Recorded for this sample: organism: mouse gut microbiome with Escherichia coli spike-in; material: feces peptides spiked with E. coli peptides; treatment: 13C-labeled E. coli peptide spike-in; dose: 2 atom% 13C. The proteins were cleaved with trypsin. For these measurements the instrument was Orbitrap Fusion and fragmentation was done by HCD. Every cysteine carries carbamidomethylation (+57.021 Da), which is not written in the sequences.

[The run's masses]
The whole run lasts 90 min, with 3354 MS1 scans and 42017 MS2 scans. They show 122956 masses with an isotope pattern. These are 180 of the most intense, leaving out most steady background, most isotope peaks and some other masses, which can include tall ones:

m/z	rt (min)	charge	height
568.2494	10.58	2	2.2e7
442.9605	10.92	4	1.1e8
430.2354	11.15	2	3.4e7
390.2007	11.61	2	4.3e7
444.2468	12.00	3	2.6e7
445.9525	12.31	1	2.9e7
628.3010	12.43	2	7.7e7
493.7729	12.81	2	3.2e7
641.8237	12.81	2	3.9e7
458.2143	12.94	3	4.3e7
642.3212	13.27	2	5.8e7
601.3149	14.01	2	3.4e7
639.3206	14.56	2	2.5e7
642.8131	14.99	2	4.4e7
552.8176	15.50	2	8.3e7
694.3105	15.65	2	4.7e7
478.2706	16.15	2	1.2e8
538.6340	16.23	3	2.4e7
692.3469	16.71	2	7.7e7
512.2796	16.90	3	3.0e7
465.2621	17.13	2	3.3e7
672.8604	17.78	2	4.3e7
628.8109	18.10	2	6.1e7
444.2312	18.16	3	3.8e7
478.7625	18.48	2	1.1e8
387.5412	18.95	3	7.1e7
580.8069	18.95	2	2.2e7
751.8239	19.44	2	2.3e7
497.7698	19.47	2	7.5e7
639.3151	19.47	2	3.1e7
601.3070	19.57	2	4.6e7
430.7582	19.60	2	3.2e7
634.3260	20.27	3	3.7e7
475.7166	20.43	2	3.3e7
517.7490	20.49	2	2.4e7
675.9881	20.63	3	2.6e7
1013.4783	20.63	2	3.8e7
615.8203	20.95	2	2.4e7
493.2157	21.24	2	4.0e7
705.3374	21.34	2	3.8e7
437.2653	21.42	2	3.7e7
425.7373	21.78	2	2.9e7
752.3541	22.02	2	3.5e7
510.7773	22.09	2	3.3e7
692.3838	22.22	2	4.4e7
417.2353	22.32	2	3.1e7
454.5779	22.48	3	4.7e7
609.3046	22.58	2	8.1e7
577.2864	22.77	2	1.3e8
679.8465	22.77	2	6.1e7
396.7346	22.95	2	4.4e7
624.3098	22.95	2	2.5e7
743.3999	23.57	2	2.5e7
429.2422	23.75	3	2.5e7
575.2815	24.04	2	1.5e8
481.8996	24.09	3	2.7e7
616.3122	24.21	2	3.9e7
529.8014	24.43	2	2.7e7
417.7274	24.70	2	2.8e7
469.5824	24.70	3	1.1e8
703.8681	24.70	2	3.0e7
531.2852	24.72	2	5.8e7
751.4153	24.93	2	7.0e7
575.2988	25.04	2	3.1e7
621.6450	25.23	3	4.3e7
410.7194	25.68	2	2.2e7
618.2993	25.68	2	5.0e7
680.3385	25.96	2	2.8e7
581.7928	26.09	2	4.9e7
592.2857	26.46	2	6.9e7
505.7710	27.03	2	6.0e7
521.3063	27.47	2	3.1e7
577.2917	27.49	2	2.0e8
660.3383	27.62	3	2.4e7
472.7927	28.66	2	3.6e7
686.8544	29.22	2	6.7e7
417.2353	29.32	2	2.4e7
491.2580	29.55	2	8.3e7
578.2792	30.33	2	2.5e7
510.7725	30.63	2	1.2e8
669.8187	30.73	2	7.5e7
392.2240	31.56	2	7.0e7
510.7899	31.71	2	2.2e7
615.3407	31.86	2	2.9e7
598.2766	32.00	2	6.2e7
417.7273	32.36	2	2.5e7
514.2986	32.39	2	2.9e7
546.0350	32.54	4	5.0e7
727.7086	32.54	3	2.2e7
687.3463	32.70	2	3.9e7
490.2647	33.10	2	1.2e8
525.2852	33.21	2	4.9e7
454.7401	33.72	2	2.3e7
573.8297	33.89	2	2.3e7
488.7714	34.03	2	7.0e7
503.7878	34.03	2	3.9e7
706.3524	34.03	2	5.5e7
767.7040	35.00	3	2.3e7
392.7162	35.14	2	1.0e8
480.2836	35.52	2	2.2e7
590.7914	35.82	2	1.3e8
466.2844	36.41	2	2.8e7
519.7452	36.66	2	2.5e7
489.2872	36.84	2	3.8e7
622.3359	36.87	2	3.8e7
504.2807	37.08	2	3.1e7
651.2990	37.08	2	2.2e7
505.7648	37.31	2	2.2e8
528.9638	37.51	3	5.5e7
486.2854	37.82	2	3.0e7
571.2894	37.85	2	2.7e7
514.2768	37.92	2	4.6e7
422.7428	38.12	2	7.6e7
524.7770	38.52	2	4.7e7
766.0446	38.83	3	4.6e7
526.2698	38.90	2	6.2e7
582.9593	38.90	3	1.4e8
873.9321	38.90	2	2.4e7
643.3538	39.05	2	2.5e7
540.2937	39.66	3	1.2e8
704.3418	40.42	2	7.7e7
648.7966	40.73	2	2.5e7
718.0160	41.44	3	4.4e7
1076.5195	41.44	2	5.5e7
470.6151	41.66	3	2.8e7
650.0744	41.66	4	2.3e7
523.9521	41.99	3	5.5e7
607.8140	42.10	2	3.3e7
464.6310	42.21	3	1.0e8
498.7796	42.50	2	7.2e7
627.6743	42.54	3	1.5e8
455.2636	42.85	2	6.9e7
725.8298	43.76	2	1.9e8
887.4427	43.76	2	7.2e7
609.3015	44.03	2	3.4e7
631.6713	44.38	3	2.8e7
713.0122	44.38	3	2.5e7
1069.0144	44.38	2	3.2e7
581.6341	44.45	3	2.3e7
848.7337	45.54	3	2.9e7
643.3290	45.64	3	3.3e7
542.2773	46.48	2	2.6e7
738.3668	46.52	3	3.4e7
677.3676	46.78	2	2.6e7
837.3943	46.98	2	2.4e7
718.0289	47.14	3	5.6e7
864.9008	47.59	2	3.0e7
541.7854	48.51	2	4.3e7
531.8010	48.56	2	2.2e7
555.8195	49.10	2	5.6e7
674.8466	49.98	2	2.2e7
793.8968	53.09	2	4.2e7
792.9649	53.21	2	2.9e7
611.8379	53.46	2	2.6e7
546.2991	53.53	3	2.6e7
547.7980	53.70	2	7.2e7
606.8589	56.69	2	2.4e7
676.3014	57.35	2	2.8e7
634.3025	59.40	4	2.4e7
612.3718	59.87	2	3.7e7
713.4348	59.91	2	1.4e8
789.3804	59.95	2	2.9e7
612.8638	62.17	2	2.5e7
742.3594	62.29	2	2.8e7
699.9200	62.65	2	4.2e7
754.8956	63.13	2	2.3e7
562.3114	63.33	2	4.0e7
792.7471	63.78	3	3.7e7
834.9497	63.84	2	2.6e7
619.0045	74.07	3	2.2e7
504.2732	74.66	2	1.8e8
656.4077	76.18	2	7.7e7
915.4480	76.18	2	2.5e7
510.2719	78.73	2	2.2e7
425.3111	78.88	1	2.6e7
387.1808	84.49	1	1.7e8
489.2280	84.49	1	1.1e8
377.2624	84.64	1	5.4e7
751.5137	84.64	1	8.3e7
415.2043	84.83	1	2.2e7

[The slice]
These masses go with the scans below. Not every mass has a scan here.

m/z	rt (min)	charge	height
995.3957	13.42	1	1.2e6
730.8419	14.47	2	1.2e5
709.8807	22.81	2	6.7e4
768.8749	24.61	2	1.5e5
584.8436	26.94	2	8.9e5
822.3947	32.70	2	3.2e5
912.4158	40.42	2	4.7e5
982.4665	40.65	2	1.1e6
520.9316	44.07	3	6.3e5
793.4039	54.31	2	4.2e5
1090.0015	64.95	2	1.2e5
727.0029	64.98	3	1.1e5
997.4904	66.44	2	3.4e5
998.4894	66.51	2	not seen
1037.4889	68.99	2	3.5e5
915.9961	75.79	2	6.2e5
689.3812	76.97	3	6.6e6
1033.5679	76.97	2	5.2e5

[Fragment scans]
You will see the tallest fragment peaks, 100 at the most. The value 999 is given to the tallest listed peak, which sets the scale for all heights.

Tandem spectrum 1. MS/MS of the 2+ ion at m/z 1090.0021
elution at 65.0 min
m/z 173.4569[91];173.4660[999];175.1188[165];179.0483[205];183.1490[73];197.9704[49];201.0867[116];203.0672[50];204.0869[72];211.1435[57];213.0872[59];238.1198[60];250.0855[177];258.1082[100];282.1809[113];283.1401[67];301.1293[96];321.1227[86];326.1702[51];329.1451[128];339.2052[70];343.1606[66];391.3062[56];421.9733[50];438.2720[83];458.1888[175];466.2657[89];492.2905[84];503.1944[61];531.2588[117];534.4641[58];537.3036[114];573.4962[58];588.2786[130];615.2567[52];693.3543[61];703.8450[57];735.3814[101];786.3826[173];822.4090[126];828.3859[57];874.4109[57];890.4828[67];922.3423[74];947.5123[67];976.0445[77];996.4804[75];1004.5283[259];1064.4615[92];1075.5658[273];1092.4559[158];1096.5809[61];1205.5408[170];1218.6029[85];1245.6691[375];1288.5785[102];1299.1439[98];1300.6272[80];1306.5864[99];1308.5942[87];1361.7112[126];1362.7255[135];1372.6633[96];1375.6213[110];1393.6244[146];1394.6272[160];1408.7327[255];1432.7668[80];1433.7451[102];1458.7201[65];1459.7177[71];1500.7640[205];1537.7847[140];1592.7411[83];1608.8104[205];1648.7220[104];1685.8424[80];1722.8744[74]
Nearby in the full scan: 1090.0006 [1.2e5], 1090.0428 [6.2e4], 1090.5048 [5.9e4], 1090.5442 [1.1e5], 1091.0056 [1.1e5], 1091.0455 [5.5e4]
Ion assignments: y1 (179.0483) | y2 (250.0855) | internal-PLA (282.1809) | b2 (301.1293) | y3 (321.1227) | internal-GPLA (339.2052) | internal-SPTG (343.1606) | internal-PTGPL (466.2657) | y5 (531.2588) | internal-PTGPLA (537.3036) | y6 (588.2786) | b5 (615.2567) | y8 (786.3826) | b7 (922.3423) | a9 (1064.4615) | b9 (1092.4559) | b10 (1205.5408) | b11-H2O (1288.5785) | b11 (1306.5864) | b12-H2O (1375.6213) | b12 (1393.6244) | b12 isotope (1394.6272)
Possible sequences:
- YHGEQFCGLLTSPTGPLAAC | 0.99

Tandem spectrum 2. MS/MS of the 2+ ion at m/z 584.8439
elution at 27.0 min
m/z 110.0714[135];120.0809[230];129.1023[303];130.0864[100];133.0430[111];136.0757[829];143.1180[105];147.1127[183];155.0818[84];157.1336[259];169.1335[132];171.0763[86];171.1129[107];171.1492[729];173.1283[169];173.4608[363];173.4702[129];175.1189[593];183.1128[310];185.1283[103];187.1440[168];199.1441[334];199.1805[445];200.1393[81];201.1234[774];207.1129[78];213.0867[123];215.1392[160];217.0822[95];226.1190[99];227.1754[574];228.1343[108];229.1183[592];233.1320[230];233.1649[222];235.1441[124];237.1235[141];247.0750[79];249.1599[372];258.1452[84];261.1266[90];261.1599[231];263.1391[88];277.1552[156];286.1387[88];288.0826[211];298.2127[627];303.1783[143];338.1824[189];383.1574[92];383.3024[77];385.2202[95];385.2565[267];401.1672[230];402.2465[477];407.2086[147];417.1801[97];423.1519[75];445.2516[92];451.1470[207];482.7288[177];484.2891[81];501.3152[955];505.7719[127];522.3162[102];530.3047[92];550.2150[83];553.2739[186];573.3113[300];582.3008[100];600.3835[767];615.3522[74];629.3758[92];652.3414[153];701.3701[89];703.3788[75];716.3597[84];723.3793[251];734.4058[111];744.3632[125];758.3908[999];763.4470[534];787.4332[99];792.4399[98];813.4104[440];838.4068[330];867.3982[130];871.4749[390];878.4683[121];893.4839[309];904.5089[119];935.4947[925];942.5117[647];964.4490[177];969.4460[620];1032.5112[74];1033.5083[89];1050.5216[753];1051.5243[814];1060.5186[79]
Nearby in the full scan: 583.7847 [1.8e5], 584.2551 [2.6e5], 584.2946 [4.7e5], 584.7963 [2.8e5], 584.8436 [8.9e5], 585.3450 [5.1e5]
Ion assignments: y1 (175.1189) | a2 (199.1805) | b2 (227.1754) | b3 (298.2127) | y4 (445.2516) | y6 (573.3113) | y7 (701.3701) | y8 (758.3908) | b9-H2O (763.4470) | y9 (871.4749) | b10-NH3 (878.4683) | y10 (942.5117)
Possible sequences:
- ILAIGQGAGNVR | 0.99

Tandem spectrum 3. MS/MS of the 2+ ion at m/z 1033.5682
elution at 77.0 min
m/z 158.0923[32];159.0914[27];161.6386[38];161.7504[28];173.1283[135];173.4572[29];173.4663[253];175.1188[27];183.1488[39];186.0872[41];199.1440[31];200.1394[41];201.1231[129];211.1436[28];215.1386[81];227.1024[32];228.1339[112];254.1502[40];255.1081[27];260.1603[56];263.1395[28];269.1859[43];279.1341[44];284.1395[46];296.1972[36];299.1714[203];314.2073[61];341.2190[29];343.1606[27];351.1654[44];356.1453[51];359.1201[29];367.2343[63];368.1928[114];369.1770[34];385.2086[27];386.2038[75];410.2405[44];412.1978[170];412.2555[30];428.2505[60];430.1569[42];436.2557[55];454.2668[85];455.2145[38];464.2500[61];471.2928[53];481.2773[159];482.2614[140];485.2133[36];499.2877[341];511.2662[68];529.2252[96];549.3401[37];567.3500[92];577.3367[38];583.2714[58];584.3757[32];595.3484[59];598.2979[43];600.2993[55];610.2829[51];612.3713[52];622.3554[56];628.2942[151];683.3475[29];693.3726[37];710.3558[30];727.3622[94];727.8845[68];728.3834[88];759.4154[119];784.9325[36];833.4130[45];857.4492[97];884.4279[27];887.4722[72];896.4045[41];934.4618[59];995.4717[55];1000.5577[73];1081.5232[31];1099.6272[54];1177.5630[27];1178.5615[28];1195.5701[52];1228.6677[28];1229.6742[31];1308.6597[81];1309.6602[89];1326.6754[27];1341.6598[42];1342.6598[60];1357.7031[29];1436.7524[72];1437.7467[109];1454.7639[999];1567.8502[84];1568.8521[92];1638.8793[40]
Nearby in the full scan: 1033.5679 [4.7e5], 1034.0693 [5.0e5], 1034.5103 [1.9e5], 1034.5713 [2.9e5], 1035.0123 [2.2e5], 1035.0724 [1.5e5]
Ion assignments: internal-NA-CO (158.0923) | a2 (173.1283) | internal-LP-CO (183.1488) | internal-NA (186.0872) | internal-LN-CO (200.1394) | b2 (201.1231) | internal-LP (211.1436) | internal-PE (227.1024) | internal-LN (228.1339) | b3-H2O (296.1972) | internal-LNA (299.1714) | b3 (314.2073) | internal-LLN (341.2190) | internal-PEE (356.1453) | b4-H2O (410.2405) | internal-LLNA (412.2555) | b4 (428.2505) | internal-PEEV (455.2145) | a5 (471.2928) | b5-H2O (481.2773) | b5-NH3 (482.2614) | b5 (499.2877) | a6 (584.3757) | b6-NH3 (595.3484) | b6 (612.3713) | y5 (622.3554) | y12(2+) (727.8845) | y12(2+) isotope (728.3834) | y6 (759.4154) | y7 (887.4722) | y8 (1000.5577) | y9 (1099.6272) | y10 (1228.6677) | y10 isotope (1229.6742) | y11 (1357.7031) | y12-H2O (1436.7524) | y12-NH3 (1437.7467) | y12 (1454.7639) | y13 (1567.8502) | y13 isotope (1568.8521) | y14 (1638.8793)
Possible sequences:
- SLLNALPEEVIQHTFNLK | 0.99

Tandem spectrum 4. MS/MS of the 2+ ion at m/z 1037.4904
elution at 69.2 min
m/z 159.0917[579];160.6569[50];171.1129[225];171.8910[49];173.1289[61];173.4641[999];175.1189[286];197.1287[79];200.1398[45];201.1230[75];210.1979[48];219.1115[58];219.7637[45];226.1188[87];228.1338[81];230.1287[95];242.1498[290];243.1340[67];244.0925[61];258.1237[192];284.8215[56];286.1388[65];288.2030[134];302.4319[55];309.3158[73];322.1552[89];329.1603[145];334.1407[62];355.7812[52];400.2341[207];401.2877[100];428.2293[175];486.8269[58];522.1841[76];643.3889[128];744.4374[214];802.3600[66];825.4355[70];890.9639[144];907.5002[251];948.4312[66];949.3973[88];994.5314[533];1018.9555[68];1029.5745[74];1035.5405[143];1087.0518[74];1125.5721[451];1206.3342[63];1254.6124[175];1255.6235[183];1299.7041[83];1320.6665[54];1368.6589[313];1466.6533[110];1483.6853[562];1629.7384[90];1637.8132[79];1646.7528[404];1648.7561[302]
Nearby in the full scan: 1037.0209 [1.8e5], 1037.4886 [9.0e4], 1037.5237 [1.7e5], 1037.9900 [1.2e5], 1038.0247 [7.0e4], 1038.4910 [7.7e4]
Ion assignments: imm. W (159.0917) | b2 (171.1129) | y1 (175.1189) | internal-AW-CO (230.1287) | b3 (242.1498) | internal-NE (244.0925) | internal-AW (258.1237) | y2 (288.2030) | internal-AAW (329.1603) | a4 (400.2341) | y3 (401.2877) | b4 (428.2293) | internal-YDNE (522.1841) | y5 (643.3889) | y6 (744.4374) | b7-H2O (802.3600) | y7 (907.5002) | b8 (949.3973) | y8 (994.5314) | y9 (1125.5721) | y10 (1254.6124) | y10 isotope (1255.6235) | y11 (1368.6589) | y12-NH3 (1466.6533) | y12 (1483.6853) | y13 (1646.7528)
Possible sequences:
- VAAWYDNEMSYTNQLIR | 0.99

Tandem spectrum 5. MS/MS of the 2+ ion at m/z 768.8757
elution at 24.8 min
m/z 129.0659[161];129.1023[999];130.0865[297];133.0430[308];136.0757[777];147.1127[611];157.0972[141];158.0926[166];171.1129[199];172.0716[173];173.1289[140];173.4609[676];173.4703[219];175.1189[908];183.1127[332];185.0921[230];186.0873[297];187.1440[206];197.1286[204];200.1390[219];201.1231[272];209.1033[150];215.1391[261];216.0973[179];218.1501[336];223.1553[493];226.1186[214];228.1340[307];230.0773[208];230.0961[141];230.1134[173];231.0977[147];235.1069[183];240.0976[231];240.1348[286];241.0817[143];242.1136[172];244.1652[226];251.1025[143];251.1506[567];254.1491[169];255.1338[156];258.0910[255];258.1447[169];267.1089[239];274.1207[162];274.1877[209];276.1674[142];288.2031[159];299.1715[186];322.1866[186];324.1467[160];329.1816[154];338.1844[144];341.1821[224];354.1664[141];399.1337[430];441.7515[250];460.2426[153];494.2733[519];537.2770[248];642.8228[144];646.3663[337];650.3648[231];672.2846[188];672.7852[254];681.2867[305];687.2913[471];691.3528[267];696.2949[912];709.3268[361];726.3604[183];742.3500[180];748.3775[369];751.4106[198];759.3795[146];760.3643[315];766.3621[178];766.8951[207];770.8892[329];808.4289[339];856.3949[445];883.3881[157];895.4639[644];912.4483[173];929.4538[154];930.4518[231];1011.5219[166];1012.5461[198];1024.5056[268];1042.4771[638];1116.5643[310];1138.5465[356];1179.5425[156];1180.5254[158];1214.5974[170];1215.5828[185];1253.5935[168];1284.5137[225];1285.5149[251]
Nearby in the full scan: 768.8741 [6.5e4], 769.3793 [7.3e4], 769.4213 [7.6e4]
Ion assignments: y1-NH3 (158.0926) | b2 (172.0716) | y1 (175.1189) | y2 (276.1674) | y4 (494.2733) | y6 (650.3648) | y7 (751.4106) | prec-NH3(2+) (760.3643) | y8 (808.4289) | y9 (895.4639) | y10 (1024.5056) | y11 (1138.5465)
Possible sequences:
- GNLNNESGTGVAFTR | 0.99

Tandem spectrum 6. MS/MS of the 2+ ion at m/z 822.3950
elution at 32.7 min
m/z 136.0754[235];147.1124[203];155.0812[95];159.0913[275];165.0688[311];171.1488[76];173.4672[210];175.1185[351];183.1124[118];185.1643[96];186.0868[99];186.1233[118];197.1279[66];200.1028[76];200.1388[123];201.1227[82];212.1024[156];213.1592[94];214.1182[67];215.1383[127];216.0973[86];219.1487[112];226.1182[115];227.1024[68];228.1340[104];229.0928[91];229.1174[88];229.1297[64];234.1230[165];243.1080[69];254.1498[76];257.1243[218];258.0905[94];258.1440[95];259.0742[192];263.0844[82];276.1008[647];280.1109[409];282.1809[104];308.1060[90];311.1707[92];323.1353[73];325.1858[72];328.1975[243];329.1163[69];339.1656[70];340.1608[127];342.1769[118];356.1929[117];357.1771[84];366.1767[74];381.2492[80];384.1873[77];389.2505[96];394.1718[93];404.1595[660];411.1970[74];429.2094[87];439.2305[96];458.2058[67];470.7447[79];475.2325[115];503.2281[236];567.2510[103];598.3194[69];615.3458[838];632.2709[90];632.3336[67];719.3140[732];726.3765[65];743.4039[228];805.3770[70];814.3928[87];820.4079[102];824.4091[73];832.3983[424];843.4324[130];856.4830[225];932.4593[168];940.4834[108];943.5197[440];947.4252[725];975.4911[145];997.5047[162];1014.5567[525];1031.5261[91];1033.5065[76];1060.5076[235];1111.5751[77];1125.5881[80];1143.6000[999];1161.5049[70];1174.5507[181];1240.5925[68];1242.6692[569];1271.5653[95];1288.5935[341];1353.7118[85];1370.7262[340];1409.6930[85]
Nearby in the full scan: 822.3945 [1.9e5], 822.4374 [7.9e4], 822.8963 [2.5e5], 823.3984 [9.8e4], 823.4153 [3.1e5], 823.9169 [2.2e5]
Ion assignments: y1 (175.1185) | internal-GAG (186.0868) | b3 (200.1028) | internal-AGV (228.1340) | a4 (229.1297) | b4 (257.1243) | internal-LPA (282.1809) | a5 (328.1975) | internal-NNI (342.1769) | b5 (356.1929) | b7-NH3 (567.2510) | y6 (719.3140) | y7-H2O (814.3928) | y7 (832.3983) | y8 (947.4252) | y9 (1060.5076) | y10 (1174.5507) | y11-NH3 (1271.5653) | y11 (1288.5935)
Possible sequences:
- AGAGVNNIDLPACSER | 0.99

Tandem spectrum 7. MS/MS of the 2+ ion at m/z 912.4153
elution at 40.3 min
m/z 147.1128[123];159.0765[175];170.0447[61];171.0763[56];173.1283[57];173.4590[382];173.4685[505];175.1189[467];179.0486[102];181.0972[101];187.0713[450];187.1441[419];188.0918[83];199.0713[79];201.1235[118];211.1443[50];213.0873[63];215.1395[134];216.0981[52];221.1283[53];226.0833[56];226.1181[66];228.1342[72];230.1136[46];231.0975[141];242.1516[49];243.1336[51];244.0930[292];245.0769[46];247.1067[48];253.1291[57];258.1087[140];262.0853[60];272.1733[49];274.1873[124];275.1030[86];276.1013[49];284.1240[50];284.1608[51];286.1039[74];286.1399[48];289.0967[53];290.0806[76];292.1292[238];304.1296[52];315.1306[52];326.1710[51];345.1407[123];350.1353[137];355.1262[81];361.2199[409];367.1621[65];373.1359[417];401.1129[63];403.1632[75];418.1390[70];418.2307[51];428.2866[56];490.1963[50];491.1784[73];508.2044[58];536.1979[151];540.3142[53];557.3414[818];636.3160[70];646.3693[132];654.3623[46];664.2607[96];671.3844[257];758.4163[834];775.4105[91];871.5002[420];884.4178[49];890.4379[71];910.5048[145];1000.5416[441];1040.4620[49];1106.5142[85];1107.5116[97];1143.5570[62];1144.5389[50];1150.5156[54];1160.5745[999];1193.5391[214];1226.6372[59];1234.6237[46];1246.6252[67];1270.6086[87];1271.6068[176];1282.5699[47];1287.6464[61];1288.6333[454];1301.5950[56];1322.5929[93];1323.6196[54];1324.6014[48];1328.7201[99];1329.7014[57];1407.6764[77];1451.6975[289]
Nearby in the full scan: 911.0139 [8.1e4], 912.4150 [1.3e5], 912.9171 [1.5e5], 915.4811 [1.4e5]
Ion assignments: a2 (159.0765) | internal-IS-CO (173.1283) | y1 (175.1189) | b2 (187.0713) | internal-IS (201.1235) | internal-EI-CO (215.1395) | a3 (216.0981) | b3-H2O (226.0833) | internal-EI (243.1336) | b3 (244.0930) | internal-AGE (258.1087) | internal-CE-CO (262.0853) | y2 (274.1873) | internal-PVS (284.1608) | internal-QC (289.0967) | internal-CE (290.0806) | internal-YQ (292.1292) | a4 (345.1407) | internal-GEY (350.1353) | b4-H2O (355.1262) | y3 (361.2199) | b4 (373.1359) | internal-CEI (403.1632) | internal-QCE (418.1390) | internal-CEIS (490.1963) | a5 (508.2044) | b5 (536.1979) | y5-NH3 (540.3142) | y5 (557.3414) | y6-NH3 (654.3623) | b6 (664.2607) | y6 (671.3844) | y7 (758.4163) | y8 (871.5002) | y9 (1000.5416) | y10-NH3 (1143.5570) | y10 (1160.5745) | y11-NH3 (1271.6068) | y11 (1288.6333) | y12 (1451.6975)
Possible sequences:
- DAGEYQCEISNPVSVR | 0.99

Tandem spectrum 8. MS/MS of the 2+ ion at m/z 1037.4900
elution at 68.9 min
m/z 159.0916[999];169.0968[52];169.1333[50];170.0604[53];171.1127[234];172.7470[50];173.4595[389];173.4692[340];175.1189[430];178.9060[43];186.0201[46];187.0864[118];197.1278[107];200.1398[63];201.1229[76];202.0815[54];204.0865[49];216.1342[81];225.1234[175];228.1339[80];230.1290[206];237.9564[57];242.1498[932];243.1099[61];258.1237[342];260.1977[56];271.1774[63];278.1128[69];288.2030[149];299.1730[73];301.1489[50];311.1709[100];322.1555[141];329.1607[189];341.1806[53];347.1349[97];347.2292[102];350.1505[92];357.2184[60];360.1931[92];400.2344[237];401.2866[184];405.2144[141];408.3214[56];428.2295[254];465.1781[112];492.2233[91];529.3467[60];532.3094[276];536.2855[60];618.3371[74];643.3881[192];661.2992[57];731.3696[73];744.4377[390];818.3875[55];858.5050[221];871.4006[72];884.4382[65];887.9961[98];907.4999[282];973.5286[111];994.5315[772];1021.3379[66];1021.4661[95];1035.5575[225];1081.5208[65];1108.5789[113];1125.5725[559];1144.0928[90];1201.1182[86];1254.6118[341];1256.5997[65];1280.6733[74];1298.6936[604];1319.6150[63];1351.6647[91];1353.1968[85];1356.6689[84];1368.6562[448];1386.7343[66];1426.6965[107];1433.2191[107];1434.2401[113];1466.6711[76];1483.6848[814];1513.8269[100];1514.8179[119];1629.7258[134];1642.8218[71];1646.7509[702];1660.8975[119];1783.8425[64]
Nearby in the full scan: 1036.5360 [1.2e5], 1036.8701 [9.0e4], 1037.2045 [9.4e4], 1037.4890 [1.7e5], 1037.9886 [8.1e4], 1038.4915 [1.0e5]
Same precursor as scan 4 and at about the same time. The peaks in common include that scan's y6, y7, y8, y9, y10, y11, y12 and y13.
Ion assignments: imm. W (159.0916) | b2 (171.1127) | y1 (175.1189) | internal-AW-CO (230.1290) | b3 (242.1498) | internal-NQ (243.1099) | internal-AW (258.1237) | y2-NH3 (271.1774) | y2 (288.2030) | internal-WY-CO (322.1555) | internal-AAW (329.1607) | internal-WY (350.1505) | a4 (400.2344) | y3 (401.2866) | b4 (428.2295) | internal-WYD (465.1781) | internal-AAWY (492.2233) | y4 (529.3467) | y5 (643.3881) | y6 (744.4377) | y7 (907.4999) | y8 (994.5315) | y9 (1125.5725) | y10 (1254.6118) | y11 (1368.6562) | y12 (1483.6848) | y13-NH3 (1629.7258) | y13 (1646.7509)
Possible sequences:
- VAAWYDNEMSYTNQLIR | 0.99

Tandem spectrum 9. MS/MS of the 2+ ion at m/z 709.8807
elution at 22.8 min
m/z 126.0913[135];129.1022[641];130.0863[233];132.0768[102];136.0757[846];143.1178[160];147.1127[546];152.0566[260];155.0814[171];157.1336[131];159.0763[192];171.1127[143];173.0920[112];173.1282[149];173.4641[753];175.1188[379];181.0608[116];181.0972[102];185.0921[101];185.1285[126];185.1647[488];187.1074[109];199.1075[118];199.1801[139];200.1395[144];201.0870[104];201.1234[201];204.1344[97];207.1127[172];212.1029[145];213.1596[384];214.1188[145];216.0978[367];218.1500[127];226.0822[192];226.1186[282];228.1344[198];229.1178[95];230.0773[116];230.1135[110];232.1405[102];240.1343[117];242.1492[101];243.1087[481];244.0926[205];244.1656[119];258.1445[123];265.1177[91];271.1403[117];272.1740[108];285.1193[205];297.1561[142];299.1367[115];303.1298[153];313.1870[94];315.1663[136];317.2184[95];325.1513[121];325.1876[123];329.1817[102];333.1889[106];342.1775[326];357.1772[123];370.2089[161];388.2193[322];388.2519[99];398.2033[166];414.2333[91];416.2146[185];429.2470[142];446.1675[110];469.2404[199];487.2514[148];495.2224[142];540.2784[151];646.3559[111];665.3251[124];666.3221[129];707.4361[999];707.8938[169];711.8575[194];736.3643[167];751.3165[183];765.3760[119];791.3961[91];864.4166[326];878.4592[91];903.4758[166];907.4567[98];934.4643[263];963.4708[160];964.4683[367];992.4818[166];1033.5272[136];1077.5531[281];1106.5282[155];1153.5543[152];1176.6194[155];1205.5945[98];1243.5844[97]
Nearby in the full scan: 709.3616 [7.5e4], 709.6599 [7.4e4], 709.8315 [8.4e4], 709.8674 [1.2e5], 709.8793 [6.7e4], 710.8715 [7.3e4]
Ion assignments: y1-H2O (129.1022) | y1-NH3 (130.0863) | y1 (147.1127) | a2 (185.1647) | b2 (213.1596) | y4 (495.2224) | y6 (665.3251) | y7 (736.3643) | y9 (864.4166) | y11 (992.4818) | y12 (1106.5282) | y13 (1205.5945)
Possible sequences:
- LVVNGAGAAAVSCTK with an M+1 precursor | 0.99

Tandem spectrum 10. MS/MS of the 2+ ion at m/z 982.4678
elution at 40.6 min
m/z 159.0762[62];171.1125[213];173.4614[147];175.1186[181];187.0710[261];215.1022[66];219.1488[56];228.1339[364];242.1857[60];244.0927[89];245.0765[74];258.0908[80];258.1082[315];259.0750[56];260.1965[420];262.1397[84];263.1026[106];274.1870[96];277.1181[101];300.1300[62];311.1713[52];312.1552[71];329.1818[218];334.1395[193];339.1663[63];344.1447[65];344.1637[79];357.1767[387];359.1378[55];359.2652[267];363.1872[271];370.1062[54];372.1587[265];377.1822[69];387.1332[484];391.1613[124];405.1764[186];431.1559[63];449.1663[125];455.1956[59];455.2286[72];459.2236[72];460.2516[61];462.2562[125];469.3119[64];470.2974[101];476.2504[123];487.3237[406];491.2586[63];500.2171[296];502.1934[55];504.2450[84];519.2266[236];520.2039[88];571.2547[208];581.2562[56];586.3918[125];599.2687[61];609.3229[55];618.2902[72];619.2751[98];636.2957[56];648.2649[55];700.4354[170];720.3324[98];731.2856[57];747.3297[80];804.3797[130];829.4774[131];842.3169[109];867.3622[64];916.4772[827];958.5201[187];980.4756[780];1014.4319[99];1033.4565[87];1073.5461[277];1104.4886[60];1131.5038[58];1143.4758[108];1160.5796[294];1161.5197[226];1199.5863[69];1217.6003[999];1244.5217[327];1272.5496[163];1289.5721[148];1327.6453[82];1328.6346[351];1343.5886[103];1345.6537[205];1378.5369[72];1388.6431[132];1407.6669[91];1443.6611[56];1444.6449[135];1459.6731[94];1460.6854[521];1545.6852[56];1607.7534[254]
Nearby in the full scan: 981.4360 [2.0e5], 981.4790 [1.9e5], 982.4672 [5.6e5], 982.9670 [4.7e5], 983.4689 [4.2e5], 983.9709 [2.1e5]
Ion assignments: b2 (171.1125) | b3 (228.1339) | y2-H2O (242.1857) | internal-AGE (258.1082) | y2 (260.1965) | a4 (329.1818) | internal-GEF (334.1395) | b4-H2O (339.1663) | b4 (357.1767) | y3 (359.2652) | internal-FDQ (391.1613) | internal-AGEF (405.1764) | internal-GEFD (449.1663) | y4-H2O (469.3119) | y4-NH3 (470.2974) | a5 (476.2504) | y4 (487.3237) | b5 (504.2450) | internal-EFDQ (520.2039) | y5 (586.3918) | b6 (619.2751) | y6 (700.4354) | b7 (747.3297) | y14(2+) (804.3797) | y7 (829.4774) | y8 (958.5201) | y9 (1073.5461) | y10 (1160.5796) | y11-H2O (1199.5863) | y11 (1217.6003) | y12-H2O (1327.6453) | y12-NH3 (1328.6346) | y12 (1345.6537) | b13 (1378.5369) | y13-NH3 (1443.6611) | y13 (1460.6854) | y14 (1607.7534)
Possible sequences:
- VAGEFDQGSDEENVQVLK | 0.99

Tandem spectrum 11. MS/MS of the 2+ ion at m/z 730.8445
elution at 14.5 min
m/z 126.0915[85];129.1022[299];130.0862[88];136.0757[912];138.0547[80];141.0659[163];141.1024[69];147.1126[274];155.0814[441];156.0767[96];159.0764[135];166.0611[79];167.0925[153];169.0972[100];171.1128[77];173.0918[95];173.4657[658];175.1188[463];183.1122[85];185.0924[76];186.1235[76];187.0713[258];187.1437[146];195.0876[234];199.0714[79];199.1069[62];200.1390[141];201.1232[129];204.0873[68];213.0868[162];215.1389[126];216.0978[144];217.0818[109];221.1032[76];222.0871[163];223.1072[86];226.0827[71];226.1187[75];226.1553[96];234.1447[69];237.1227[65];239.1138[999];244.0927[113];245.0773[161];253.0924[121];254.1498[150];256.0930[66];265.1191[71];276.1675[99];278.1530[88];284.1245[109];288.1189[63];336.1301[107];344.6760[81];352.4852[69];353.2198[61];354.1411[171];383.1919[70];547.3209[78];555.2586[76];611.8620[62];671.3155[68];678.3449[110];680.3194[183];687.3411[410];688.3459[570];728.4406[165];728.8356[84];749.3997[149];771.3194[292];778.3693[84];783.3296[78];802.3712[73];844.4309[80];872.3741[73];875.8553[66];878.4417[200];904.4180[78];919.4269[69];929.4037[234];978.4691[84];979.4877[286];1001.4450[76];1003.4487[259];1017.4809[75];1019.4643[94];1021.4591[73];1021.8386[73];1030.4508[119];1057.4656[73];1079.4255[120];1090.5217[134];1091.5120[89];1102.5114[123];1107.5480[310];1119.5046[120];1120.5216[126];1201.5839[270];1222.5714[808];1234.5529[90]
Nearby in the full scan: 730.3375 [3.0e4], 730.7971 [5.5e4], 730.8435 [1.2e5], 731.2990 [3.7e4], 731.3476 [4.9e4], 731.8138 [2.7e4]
Ion assignments: y1 (175.1188) | b2-H2O (221.1032) | b2 (239.1138) | y2 (276.1675) | b3-H2O (336.1301) | b3 (354.1411) | y5 (547.3209) | y12-H2O(2+) (671.3155) | y12(2+) (680.3194) | y7 (749.3997) | b7 (783.3296) | y8 (878.4417) | y9 (979.4877) | y10-NH3 (1090.5217) | y10 (1107.5480) | y11 (1222.5714)
Possible sequences:
- THDQTEAMTLGTR | 0.99

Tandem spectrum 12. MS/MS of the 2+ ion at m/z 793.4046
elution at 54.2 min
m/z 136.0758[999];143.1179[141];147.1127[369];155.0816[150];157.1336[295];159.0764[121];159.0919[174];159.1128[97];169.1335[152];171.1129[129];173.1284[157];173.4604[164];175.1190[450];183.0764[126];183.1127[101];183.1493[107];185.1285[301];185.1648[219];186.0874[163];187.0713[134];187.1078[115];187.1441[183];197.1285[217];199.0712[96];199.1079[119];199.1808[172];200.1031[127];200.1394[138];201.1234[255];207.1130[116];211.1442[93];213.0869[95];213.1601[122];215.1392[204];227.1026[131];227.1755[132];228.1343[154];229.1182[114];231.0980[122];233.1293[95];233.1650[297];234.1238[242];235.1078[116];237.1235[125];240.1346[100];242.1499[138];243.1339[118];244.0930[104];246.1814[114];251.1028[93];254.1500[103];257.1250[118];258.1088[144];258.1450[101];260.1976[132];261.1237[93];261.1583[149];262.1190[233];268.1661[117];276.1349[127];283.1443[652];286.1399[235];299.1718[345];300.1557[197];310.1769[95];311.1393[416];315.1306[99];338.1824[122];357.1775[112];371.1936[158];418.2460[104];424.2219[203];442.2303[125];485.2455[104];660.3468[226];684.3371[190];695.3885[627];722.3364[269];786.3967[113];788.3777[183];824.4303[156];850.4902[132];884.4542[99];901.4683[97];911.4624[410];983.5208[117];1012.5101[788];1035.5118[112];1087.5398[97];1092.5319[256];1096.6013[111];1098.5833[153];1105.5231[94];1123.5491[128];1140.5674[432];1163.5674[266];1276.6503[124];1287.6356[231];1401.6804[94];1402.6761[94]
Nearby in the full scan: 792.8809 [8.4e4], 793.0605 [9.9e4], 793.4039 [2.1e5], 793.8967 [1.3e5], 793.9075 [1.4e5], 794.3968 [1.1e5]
Ion assignments: imm. Y (136.0758) | a2 (157.1336) | y1 (175.1190) | b2 (185.1285) | b3 (299.1718) | y2 (338.1824) | y3 (485.2455) | y5 (695.3885) | y6 (824.4303) | y7 (911.4624) | y8 (1012.5101) | y9-NH3 (1123.5491) | y9 (1140.5674) | y10 (1287.6356) | y11 (1401.6804) | y11 isotope (1402.6761)
Possible sequences:
- IANFQTSEPLFYR | 0.99
Likely co-fragmented peptide: FYLAGNQEQEFLK/2 at m/z 793.90, with y1 (147.1127) | y2 (260.1976) | b2 (311.1393) | b3 (424.2219) | y8 (1035.5118) | y9 (1092.5319) | y10 (1163.5674) | y11 (1276.6503)

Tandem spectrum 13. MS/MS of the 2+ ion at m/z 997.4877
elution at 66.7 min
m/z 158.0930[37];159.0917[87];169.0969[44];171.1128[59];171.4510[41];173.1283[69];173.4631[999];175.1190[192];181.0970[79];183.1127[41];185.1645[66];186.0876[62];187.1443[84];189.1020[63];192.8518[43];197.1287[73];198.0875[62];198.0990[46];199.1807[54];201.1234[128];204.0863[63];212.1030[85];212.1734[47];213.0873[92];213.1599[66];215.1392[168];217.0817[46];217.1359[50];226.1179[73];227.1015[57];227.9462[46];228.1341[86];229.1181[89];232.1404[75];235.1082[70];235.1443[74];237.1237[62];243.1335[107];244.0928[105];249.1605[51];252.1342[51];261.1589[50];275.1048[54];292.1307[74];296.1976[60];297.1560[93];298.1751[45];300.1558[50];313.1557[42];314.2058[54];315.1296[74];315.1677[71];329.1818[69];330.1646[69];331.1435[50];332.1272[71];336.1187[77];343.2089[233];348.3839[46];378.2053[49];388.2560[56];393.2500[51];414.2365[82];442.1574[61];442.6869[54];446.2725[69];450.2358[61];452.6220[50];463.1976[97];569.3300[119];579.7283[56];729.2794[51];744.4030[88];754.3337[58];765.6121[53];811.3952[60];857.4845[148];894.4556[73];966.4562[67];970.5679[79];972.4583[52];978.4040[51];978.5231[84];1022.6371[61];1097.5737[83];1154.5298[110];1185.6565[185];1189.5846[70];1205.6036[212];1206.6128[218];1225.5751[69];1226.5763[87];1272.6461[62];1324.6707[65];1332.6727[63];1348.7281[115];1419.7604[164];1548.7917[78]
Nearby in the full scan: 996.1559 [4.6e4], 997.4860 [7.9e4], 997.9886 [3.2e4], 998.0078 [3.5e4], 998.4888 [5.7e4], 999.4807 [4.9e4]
Ion assignments: y1-NH3 (158.0930) | y1 (175.1190) | b4 (315.1296) | y3 (343.2089) | y7 (744.4030) | y8 (857.4845) | y9 (970.5679) | y11 (1185.6565) | y12 (1348.7281) | y13 (1419.7604) | y14 (1548.7917)
Possible sequences:
- AAGDMEAYNTLLNSVTPAR | 0.99

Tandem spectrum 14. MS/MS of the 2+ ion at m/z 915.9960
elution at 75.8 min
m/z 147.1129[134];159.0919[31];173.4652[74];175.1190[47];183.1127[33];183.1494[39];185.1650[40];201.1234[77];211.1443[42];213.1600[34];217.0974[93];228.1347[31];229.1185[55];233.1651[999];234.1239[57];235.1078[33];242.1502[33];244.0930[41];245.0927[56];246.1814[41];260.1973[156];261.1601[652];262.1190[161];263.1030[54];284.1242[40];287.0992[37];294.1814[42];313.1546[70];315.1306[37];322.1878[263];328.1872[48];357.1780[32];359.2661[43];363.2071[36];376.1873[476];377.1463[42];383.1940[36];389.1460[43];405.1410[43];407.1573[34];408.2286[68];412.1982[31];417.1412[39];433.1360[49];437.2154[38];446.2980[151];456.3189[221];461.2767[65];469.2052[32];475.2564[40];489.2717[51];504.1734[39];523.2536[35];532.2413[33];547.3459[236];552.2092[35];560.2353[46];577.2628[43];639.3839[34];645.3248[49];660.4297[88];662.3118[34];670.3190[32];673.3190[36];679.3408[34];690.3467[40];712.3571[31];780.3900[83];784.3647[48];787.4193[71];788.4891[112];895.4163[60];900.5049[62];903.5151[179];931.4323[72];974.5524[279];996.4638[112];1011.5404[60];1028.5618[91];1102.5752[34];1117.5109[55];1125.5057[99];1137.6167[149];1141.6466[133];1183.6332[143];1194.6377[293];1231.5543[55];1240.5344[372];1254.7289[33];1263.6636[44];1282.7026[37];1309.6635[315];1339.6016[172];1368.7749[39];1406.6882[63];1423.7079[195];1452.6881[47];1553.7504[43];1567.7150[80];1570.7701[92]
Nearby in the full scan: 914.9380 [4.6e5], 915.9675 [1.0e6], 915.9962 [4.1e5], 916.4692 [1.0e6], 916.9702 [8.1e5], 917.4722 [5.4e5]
Ion assignments: y1 (147.1129) | y2 (246.1814) | y3 (359.2661) | y4 (456.3189) | b5-NH3 (560.2353) | b5 (577.2628) | b6-NH3 (673.3190) | b6 (690.3467) | y7 (787.4193) | y8 (900.5049) | y9-NH3 (1011.5404) | y9 (1028.5618) | y10 (1141.6466) | y11 (1254.7289) | y12 (1368.7749)
Possible sequences:
- IGYENLLQLTDDPLVK | 0.90

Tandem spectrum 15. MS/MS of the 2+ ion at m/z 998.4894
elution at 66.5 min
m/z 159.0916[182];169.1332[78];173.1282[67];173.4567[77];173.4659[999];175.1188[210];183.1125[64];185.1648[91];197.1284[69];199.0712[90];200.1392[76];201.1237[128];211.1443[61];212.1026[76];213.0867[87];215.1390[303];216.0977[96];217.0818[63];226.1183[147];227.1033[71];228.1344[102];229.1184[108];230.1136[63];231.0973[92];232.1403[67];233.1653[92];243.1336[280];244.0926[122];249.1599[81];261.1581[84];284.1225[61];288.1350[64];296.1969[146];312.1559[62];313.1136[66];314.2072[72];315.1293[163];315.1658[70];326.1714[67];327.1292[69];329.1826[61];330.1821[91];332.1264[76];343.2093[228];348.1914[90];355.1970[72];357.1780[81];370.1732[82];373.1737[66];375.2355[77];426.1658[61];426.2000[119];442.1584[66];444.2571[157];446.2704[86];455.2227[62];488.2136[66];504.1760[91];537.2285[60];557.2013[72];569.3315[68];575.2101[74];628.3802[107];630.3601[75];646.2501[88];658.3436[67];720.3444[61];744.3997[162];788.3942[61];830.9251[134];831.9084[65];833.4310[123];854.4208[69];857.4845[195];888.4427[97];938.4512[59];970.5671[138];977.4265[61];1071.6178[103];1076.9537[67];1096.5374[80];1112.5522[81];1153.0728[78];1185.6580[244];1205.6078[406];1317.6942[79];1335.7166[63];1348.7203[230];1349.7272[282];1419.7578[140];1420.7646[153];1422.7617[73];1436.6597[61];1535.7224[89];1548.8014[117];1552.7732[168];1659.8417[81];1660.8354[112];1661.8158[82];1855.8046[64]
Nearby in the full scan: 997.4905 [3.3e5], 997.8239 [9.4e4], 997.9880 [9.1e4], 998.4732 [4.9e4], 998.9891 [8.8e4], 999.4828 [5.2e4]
Ion assignments: y1 (175.1188) | internal-AGD (244.0926) | b4 (315.1293) | internal-LNS (315.1658) | internal-NTL (329.1826) | internal-MEA (332.1264) | y3 (343.2093) | y4 (444.2571) | b6-H2O (557.2013) | b6 (575.2101) | y6 (630.3601) | b7 (646.2501) | y7 (744.3997) | y15-NH3(2+) (831.9084) | y8 (857.4845) | y9 (970.5671) | y10 (1071.6178) | y11 (1185.6580) | y12 (1348.7203) | y12 isotope (1349.7272) | y13 (1419.7578) | y13 isotope (1420.7646) | y14 (1548.8014)
Possible sequences:
- AAGDMEAYNTLLNSVTPAR with an M+2 precursor | 0.99

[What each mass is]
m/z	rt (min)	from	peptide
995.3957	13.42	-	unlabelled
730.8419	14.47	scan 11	THDQTEAMTLGTR
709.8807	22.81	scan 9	LVVNGAGAAAVSCTK with an M+1 precursor
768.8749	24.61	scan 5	GNLNNESGTGVAFTR
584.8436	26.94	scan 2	ILAIGQGAGNVR
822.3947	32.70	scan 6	AGAGVNNIDLPACSER
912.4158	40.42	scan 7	DAGEYQCEISNPVSVR
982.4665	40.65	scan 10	VAGEFDQGSDEENVQVLK
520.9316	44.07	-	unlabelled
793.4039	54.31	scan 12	IANFQTSEPLFYR
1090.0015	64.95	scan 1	YHGEQFCGLLTSPTGPLAAC
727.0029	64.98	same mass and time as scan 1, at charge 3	YHGEQFCGLLTSPTGPLAAC
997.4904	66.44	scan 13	AAGDMEAYNTLLNSVTPAR
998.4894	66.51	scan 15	AAGDMEAYNTLLNSVTPAR with an M+2 precursor
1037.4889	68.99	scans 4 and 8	VAAWYDNEMSYTNQLIR
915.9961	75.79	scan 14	IGYENLLQLTDDPLVK
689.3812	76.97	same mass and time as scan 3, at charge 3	SLLNALPEEVIQHTFNLK
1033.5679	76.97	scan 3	SLLNALPEEVIQHTFNLK